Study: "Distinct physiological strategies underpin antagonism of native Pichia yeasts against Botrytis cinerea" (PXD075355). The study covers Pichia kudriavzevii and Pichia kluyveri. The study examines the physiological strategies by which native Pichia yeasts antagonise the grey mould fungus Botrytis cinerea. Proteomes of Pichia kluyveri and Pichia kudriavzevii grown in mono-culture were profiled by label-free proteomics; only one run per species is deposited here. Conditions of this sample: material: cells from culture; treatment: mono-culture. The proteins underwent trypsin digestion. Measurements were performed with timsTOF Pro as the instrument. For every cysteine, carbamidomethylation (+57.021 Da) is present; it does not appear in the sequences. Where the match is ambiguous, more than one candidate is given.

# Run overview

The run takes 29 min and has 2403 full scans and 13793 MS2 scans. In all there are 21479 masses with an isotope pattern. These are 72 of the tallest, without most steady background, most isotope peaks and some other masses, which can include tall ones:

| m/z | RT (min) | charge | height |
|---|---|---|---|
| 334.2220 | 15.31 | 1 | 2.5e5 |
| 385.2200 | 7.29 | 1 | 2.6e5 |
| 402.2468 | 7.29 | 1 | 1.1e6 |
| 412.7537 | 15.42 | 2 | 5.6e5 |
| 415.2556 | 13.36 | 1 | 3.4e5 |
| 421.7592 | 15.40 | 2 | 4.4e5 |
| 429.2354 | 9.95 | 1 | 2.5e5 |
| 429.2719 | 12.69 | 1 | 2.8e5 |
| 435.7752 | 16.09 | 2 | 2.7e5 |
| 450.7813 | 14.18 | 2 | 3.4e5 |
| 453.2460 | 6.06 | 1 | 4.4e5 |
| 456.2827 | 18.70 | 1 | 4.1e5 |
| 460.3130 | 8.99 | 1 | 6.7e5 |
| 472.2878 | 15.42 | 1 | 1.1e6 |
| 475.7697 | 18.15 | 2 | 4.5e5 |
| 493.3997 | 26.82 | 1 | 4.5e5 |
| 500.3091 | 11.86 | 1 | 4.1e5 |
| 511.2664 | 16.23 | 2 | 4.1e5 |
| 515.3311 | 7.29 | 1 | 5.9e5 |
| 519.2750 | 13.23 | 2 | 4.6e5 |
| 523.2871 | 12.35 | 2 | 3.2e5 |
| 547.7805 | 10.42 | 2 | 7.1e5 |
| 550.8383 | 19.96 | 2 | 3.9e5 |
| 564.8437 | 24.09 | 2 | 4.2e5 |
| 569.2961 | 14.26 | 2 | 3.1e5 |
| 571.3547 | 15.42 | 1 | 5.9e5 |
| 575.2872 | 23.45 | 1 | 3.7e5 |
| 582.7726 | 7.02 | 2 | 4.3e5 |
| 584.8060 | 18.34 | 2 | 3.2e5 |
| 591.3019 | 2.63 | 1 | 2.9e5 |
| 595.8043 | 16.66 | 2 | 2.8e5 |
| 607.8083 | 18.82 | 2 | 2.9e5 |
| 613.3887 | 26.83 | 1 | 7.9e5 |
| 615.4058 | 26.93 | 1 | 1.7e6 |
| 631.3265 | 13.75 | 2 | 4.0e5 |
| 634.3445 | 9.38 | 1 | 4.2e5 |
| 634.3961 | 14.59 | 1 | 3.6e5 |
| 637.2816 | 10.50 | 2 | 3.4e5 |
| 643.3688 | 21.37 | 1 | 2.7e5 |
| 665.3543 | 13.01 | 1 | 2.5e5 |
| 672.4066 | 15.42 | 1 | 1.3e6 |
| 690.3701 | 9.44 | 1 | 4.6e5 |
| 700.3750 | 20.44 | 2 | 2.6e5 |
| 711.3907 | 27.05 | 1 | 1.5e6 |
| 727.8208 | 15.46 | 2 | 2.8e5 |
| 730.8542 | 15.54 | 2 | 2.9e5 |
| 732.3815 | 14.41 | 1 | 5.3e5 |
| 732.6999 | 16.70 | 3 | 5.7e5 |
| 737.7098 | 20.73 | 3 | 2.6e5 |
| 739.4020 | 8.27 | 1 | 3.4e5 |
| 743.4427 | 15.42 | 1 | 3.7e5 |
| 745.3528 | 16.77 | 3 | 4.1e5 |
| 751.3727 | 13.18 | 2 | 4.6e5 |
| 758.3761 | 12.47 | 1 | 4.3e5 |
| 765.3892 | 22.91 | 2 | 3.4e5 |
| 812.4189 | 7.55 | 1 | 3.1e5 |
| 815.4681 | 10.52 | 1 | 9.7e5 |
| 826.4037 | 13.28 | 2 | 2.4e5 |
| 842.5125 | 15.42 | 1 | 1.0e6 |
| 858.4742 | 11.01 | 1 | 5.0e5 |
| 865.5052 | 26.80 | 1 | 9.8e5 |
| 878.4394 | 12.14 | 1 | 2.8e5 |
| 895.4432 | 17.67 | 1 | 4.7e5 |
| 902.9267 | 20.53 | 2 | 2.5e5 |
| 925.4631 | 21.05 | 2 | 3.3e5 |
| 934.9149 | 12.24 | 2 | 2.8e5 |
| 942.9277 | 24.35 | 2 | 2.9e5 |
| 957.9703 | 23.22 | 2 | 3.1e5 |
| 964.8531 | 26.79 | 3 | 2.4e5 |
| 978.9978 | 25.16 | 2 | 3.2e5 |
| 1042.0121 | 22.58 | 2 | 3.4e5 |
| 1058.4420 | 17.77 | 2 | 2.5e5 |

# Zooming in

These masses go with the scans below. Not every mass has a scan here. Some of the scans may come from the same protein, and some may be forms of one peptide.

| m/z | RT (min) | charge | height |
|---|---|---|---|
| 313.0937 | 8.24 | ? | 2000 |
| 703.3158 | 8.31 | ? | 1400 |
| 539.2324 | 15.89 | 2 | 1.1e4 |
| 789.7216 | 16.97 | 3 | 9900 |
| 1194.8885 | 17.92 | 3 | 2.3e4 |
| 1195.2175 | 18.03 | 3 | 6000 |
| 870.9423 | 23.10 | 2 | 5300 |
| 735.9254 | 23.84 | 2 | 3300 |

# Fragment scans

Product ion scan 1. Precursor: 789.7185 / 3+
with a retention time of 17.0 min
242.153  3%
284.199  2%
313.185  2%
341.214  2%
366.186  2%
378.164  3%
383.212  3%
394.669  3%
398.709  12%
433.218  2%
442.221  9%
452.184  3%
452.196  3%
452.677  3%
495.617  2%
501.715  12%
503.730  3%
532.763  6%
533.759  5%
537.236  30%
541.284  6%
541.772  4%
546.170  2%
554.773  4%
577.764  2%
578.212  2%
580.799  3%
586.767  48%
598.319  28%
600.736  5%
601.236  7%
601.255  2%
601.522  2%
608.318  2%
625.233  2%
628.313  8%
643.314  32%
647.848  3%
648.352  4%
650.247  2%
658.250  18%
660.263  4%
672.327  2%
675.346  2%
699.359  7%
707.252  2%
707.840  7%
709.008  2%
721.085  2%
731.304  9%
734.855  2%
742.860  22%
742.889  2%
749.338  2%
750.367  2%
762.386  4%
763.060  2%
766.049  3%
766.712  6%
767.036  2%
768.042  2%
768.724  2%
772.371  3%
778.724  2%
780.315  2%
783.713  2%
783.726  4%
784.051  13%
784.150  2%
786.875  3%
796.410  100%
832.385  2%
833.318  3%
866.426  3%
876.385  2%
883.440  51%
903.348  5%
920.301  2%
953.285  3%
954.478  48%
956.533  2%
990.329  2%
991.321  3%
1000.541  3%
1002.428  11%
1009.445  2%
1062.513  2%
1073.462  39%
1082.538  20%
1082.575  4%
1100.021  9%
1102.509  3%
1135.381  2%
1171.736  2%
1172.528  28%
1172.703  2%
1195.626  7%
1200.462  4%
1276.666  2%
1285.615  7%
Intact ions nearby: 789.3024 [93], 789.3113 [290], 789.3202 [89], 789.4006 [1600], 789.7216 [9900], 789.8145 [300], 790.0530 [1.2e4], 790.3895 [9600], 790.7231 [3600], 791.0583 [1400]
Best candidate: none found

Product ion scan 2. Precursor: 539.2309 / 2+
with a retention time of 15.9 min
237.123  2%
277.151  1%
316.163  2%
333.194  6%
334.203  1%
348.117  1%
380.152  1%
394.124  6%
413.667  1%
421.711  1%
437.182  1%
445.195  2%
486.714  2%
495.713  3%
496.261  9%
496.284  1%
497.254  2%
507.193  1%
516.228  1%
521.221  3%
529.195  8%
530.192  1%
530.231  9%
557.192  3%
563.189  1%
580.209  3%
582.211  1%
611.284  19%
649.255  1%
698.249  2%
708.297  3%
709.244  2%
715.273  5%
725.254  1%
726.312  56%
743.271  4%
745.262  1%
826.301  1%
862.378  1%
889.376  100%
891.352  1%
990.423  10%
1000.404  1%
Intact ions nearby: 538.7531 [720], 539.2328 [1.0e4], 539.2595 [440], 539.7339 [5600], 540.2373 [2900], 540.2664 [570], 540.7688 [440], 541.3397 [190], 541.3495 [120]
Best candidate: STYDDYWK
Probability: 0.99
Source protein: Family 17 glucosidase SCW11 (CAS74_005119, A0A1Z8JHD2)
Peak identities: [(316.163, "y2-NH3+"), (333.194, "y2+"), (394.124, "int(YDD)"), (445.195, "y6++"), (486.714, "y7-H2O++"), (495.713, "y7++"), (496.261, "y3+"), (530.231, "p-H2O++"), (557.192, "int(YDDY)"), (580.209, "int(DDYW)"), (582.211, "b5+"), (611.284, "y4+"), (708.297, "y5-H2O+"), (726.312, "y5+"), (745.262, "b6+"), (889.376, "y6+"), (990.423, "y7+")]

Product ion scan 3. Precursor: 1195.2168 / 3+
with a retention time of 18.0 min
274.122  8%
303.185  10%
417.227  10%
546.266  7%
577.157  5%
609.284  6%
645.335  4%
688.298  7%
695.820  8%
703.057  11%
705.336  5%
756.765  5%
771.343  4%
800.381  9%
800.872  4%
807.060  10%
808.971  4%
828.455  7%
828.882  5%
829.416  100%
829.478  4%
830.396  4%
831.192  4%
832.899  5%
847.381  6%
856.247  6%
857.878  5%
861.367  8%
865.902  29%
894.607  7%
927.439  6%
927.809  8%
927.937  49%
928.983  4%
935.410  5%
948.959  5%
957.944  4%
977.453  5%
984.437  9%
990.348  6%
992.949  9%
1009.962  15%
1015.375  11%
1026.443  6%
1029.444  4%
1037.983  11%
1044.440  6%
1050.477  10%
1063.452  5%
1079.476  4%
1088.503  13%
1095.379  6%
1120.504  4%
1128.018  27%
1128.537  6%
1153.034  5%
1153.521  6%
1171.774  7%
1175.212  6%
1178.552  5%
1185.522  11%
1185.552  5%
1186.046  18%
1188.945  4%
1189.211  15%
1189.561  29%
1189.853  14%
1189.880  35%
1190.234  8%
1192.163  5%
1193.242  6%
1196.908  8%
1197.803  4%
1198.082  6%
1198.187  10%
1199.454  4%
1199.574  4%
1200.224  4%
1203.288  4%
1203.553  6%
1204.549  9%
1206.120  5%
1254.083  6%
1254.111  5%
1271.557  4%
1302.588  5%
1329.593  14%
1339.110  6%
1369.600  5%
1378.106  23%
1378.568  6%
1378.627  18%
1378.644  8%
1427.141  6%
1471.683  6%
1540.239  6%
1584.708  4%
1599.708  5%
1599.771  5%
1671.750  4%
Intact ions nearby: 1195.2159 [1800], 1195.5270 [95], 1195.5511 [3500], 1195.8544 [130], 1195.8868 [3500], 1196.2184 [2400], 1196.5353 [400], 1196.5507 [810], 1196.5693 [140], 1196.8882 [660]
Best candidate: QYCGDKDIVVTETGYPSAGNVN[Deamidated]GDNVPSVENQR
Probability: 0.80
Source protein: Family 17 glucosidase SCW11 (CAS74_005119, A0A1Z8JHD2), if the peptide is right
Peak identities: [(274.122, "b2-H2O+"), (417.227, "y3+"), (546.266, "y4+"), (645.335, "y5+"), (695.820, "b12-H2O++"), (800.381, "y15++"), (829.416, "y7+"), (927.937, "y18++"), (984.437, "b18-NH3++"), (992.949, "b18++"), (1029.444, "y20-NH3++"), (1037.983, "y20++"), (1079.476, "b9+"), (1088.503, "y21++"), (1128.018, "b21++"), (1153.034, "y22++"), (1178.552, "b10+"), (1185.522, "b22++"), (1189.211, "p-H2O+++"), (1203.553, "y23++"), (1271.557, "b24++"), (1302.588, "y25++"), (1329.593, "y12+"), (1369.600, "b26-NH3++"), (1378.106, "b26++"), (1471.683, "y28-H2O++"), (1599.708, "y15+")]

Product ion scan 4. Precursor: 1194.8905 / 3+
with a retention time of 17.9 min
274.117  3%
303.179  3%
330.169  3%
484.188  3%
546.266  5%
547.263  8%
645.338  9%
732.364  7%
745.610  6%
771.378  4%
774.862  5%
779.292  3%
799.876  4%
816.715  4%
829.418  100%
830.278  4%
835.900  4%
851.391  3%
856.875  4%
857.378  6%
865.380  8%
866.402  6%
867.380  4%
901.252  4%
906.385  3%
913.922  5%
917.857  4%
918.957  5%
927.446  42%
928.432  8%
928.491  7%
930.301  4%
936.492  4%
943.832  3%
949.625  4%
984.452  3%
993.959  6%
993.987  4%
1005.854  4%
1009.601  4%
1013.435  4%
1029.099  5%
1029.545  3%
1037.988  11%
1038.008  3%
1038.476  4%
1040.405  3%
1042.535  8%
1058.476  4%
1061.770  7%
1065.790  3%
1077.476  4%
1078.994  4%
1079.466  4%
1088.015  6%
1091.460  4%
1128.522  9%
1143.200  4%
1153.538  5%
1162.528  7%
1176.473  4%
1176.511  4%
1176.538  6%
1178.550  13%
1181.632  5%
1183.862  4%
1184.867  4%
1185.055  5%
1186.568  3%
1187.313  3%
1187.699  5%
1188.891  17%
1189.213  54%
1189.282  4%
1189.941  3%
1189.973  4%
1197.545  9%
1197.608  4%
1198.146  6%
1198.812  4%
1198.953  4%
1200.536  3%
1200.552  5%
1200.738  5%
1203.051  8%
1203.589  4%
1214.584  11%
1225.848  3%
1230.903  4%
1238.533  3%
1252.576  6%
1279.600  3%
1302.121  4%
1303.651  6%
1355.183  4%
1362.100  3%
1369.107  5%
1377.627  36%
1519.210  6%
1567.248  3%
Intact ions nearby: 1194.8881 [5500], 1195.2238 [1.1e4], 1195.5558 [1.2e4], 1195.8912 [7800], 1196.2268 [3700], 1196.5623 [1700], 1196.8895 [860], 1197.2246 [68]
Best candidate: QYCGDKDIVVTETGYPSAGNVNGDNVPSVENQR
Probability: 0.99
Source protein: Family 17 glucosidase SCW11 (CAS74_005119, A0A1Z8JHD2)
Peak identities: [(274.117, "b2-H2O+"), (303.179, "y2+"), (330.169, "int(VTE)"), (546.266, "y4+"), (645.338, "y5+"), (732.364, "y6+"), (771.378, "y14++"), (774.862, "b14-H2O++"), (799.876, "y15++"), (829.418, "y7+"), (856.875, "b15-NH3++"), (857.378, "b15-NH3++ 13C"), (865.380, "b15++"), (913.922, "b16++"), (927.446, "y18++"), (928.491, "y8+"), (984.452, "b18-NH3++"), (1042.535, "y9+"), (1078.994, "y21-H2O++"), (1079.466, "b9+"), (1088.015, "y21++"), (1176.538, "b22-NH3++"), (1178.550, "b10+"), (1185.055, "b22++"), (1188.891, "p-H2O+++"), (1189.213, "p-NH3+++"), (1197.545, "y11-NH3+"), (1203.051, "y23++"), (1214.584, "y11+"), (1252.576, "y24++"), (1279.600, "b11+"), (1302.121, "y25++"), (1369.107, "b26-NH3++"), (1377.627, "b26++"), (1519.210, "b29++")]

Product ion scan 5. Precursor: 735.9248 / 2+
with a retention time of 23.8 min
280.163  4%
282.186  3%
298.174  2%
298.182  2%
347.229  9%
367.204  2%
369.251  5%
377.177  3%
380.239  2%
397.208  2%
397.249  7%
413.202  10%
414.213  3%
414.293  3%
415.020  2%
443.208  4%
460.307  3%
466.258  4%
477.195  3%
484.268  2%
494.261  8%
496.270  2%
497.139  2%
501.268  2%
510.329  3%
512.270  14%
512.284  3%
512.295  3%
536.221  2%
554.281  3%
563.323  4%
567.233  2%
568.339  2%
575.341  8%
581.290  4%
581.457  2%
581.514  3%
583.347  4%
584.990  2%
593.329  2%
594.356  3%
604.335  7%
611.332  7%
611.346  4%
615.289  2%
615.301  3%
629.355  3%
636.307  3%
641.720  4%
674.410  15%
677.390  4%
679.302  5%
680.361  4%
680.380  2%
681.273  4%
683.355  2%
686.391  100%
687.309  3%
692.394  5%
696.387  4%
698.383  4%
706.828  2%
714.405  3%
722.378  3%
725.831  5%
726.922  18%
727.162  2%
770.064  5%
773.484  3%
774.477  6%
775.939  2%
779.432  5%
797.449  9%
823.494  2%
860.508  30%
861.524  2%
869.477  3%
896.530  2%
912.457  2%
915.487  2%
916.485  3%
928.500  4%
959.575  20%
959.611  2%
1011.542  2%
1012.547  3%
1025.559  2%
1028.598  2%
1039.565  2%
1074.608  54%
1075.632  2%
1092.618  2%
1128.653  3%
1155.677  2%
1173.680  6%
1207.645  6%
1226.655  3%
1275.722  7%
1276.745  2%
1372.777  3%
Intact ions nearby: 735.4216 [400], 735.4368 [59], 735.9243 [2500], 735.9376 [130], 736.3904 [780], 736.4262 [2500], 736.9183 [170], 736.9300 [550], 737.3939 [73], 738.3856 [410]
Best candidate: unidentified

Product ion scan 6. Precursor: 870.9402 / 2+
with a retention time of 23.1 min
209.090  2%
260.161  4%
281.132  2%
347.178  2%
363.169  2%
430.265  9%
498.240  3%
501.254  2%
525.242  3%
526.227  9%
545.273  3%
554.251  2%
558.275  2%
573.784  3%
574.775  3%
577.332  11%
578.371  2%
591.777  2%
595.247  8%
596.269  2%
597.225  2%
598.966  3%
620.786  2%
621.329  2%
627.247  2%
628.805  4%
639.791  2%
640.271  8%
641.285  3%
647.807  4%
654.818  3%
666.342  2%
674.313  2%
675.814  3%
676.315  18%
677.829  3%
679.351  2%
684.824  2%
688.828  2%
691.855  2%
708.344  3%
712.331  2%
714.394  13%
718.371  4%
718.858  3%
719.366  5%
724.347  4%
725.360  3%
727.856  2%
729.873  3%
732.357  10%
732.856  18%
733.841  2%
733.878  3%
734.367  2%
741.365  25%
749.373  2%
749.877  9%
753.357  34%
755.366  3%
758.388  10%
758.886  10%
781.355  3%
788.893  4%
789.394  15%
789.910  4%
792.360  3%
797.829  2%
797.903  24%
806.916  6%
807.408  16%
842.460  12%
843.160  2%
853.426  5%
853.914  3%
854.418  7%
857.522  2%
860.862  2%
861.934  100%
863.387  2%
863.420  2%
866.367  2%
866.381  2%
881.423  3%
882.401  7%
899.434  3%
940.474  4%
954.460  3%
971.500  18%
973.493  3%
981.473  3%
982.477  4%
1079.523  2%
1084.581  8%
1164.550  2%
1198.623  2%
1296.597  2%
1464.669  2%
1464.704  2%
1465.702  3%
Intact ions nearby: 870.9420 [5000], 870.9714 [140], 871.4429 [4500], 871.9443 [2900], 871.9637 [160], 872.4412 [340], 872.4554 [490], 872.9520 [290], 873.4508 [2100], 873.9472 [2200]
Best candidate: QPGPYNIEQHFGIIQ
Probability: 0.99
Source protein: Family 17 glucosidase SCW11 (CAS74_005119, A0A1Z8JHD2)
Peak identities: [(209.090, "b2-NH3+"), (260.161, "y2+"), (363.169, "b4-NH3+"), (430.265, "y4+"), (525.242, "b5-H2O+"), (526.227, "b5-NH3+"), (577.332, "y5+"), (640.271, "b6-NH3+"), (647.807, "b11-NH3++"), (675.814, "b12-H2O++"), (676.315, "b12-NH3++"), (684.824, "b12++"), (714.394, "y6+"), (729.873, "y12++"), (732.357, "b13-H2O++"), (732.856, "b13-NH3++"), (741.365, "b13++"), (749.373, "y13-H2O++"), (749.877, "y13-NH3++"), (753.357, "b7-NH3+"), (758.388, "y13++"), (758.886, "y13++ 13C"), (788.893, "b14-H2O++"), (789.394, "b14-NH3++"), (797.903, "b14++"), (806.916, "y14++"), (842.460, "y7+"), (861.934, "p-H2O++"), (881.423, "b8-H2O+"), (882.401, "b8-NH3+"), (899.434, "b8+"), (954.460, "y8-NH3+"), (971.500, "y8+"), (1084.581, "y9+"), (1164.550, "b10+"), (1198.623, "y10+"), (1464.704, "b13-NH3+"), (1465.702, "b13-NH3+ 13C")]

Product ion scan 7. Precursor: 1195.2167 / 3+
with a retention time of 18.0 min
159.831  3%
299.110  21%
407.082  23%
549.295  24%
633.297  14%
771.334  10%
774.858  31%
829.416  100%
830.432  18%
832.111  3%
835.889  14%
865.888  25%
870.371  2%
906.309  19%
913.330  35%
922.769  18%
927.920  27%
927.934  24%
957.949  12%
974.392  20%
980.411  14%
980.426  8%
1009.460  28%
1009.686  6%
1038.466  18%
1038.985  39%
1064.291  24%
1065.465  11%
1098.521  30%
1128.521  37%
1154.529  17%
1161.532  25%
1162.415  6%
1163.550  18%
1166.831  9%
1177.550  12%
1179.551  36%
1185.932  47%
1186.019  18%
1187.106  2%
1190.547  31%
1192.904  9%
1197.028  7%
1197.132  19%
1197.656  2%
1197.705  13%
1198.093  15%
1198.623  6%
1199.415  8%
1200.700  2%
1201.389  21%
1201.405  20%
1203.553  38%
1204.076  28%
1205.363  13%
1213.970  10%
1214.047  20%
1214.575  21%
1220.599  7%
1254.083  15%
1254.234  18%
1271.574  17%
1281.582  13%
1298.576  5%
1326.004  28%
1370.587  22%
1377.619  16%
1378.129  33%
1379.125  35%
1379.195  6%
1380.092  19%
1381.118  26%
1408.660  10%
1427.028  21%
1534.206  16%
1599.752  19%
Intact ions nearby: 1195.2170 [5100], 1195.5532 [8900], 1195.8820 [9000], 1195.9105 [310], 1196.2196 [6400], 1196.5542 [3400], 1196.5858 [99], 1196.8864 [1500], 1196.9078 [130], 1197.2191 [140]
Best candidate: QYCGDKDIVVTETGYPSAGNVN[Deamidated]GDNVPSVENQR
Probability: 0.40
Lower-ranked matches: QYCGDKDIVVTETGYPSAGN[Deamidated]VNGDNVPSVENQR 0.25
The site of the modification is ambiguous.
Source protein: Family 17 glucosidase SCW11 (CAS74_005119, A0A1Z8JHD2), if the peptide is right
Peak identities, assuming the first: [(774.858, "b14-H2O++"), (829.416, "y7+"), (835.889, "y16++"), (927.934, "y18++"), (980.411, "b8+"), (1009.460, "y19++"), (1161.532, "b10-NH3+"), (1203.553, "y23++"), (1214.047, "b23++"), (1214.575, "y11+"), (1271.574, "b24++"), (1378.129, "b26++"), (1408.660, "b12+"), (1599.752, "y15+")]

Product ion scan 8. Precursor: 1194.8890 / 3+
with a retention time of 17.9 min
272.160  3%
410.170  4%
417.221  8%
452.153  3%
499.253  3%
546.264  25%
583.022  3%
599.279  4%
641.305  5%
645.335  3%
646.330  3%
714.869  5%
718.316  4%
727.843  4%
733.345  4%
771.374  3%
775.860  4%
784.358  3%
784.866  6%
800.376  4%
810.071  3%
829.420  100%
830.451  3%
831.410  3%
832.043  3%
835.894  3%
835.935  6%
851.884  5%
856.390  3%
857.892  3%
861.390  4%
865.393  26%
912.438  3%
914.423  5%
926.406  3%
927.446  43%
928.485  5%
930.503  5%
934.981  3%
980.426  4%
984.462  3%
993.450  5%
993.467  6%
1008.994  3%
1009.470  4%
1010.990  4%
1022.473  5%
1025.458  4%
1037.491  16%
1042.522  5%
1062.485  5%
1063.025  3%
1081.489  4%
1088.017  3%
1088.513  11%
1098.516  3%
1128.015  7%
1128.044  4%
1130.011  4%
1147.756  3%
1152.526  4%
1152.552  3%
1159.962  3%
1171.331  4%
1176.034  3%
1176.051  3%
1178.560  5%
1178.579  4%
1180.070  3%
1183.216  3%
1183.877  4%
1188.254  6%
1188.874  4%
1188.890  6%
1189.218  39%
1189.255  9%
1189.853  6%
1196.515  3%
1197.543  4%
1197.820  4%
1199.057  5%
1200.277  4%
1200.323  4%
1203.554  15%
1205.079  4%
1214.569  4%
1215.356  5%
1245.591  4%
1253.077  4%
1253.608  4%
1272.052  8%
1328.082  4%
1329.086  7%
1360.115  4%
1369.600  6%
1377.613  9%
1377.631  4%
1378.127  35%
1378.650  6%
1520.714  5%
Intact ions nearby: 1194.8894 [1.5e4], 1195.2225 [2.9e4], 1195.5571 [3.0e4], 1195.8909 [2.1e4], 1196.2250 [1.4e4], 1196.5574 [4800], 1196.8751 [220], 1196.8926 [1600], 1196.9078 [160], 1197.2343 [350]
The same precursor as scan 4 and at about the same time. Shared peaks include that scan's y5+, y7+, y8+, y9+, y11+, y14++, y18++ and y21++.
Best candidate: QYCGDKDIVVTETGYPSAGNVNGDNVPSVENQR
Probability: 0.99
Source protein: Family 17 glucosidase SCW11 (CAS74_005119, A0A1Z8JHD2)
Peak identities: [(417.221, "y3+"), (452.153, "b3+"), (546.264, "y4+"), (599.279, "y11-NH3++"), (645.335, "y5+"), (771.374, "y14++"), (829.420, "y7+"), (856.390, "b15-H2O++"), (865.393, "b15++"), (927.446, "y18++"), (928.485, "y8+"), (980.426, "b8+"), (1037.491, "y20++"), (1042.522, "y9+"), (1088.017, "y21++"), (1128.015, "b21++"), (1152.526, "y22++"), (1176.034, "b22-H2O++"), (1178.560, "b10+"), (1188.874, "p-H2O+++"), (1189.218, "p-NH3+++"), (1197.543, "y11-NH3+"), (1214.569, "y11+"), (1328.082, "b25++"), (1377.613, "b26++")]

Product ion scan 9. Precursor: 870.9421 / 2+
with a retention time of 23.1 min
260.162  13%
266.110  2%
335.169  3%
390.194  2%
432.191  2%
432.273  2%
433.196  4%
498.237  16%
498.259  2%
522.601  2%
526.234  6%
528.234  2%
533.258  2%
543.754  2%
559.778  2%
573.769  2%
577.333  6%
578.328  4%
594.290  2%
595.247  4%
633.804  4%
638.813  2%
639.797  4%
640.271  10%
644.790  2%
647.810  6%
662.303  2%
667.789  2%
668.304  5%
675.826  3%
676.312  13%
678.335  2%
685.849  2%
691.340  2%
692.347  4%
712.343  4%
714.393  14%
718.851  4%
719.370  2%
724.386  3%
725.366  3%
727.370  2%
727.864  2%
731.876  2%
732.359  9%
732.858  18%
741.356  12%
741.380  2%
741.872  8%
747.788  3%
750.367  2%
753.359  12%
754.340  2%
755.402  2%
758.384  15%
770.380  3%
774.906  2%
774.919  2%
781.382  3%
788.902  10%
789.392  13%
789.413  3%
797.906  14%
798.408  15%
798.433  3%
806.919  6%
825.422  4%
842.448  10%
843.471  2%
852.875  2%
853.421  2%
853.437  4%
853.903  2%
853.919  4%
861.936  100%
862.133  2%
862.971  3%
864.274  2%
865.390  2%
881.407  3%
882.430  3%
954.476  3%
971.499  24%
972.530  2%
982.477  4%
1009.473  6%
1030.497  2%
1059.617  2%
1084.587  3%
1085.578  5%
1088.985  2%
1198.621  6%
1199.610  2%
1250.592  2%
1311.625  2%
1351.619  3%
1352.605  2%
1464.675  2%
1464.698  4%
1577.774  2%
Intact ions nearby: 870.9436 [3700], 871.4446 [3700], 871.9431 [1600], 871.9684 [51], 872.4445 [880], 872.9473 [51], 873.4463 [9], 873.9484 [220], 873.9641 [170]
The same precursor as scan 6 and at about the same time. Recurring here: that scan's y5+, y6+, y7+, y8+, y9+, y10+, y13++ and y14++.
Best candidate: QPGPYNIEQHFGIIQ
Probability: 0.99
Source protein: Family 17 glucosidase SCW11 (CAS74_005119, A0A1Z8JHD2)
Peak identities: [(260.162, "y2+"), (266.110, "b3-NH3+"), (432.191, "int(GPYN)"), (526.234, "b5-NH3+"), (573.769, "b10-H2O++"), (577.333, "y5+"), (640.271, "b6-NH3+"), (675.826, "b12-H2O++"), (676.312, "b12-NH3++"), (714.393, "y6+"), (732.359, "b13-H2O++"), (732.858, "b13-NH3++"), (741.356, "b13++"), (753.359, "b7-NH3+"), (758.384, "y13++"), (770.380, "b7+"), (788.902, "b14-H2O++"), (789.392, "b14-NH3++"), (797.906, "b14++"), (798.408, "y14-NH3++"), (806.919, "y14++"), (825.422, "y7-NH3+"), (842.448, "y7+"), (861.936, "p-H2O++"), (881.407, "b8-H2O+"), (954.476, "y8-NH3+"), (971.499, "y8+"), (1009.473, "b9-H2O+"), (1084.587, "y9+"), (1198.621, "y10+"), (1311.625, "b11+"), (1351.619, "b12-NH3+"), (1464.698, "b13-NH3+"), (1577.774, "b14-NH3+")]

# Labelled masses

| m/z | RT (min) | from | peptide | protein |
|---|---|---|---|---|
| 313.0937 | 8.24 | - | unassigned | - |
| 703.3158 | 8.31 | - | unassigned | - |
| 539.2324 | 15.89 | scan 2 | STYDDYWK | Family 17 glucosidase SCW11 (A0A1Z8JHD2) |
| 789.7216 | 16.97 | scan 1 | unassigned | - |
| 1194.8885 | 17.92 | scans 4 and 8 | QYCGDKDIVVTETGYPSAGNVNGDNVPSVENQR | Family 17 glucosidase SCW11 (A0A1Z8JHD2) |
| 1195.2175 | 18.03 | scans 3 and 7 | QYCGDKDIVVTETGYPSAGNVN[Deamidated]GDNVPSVENQR (uncertain) | Family 17 glucosidase SCW11 (A0A1Z8JHD2), if the peptide is right |
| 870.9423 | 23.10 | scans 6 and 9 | QPGPYNIEQHFGIIQ | Family 17 glucosidase SCW11 (A0A1Z8JHD2) |
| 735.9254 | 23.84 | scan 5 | unassigned | - |

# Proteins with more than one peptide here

- Scans 2, 4, 6, 8 and 9: 3 peptides of Family 17 glucosidase SCW11 (CAS74_005119, A0A1Z8JHD2). These scans cover residues 593-625 and 643-665 of its 670 residues. Scans 3 and 7 may belong here too.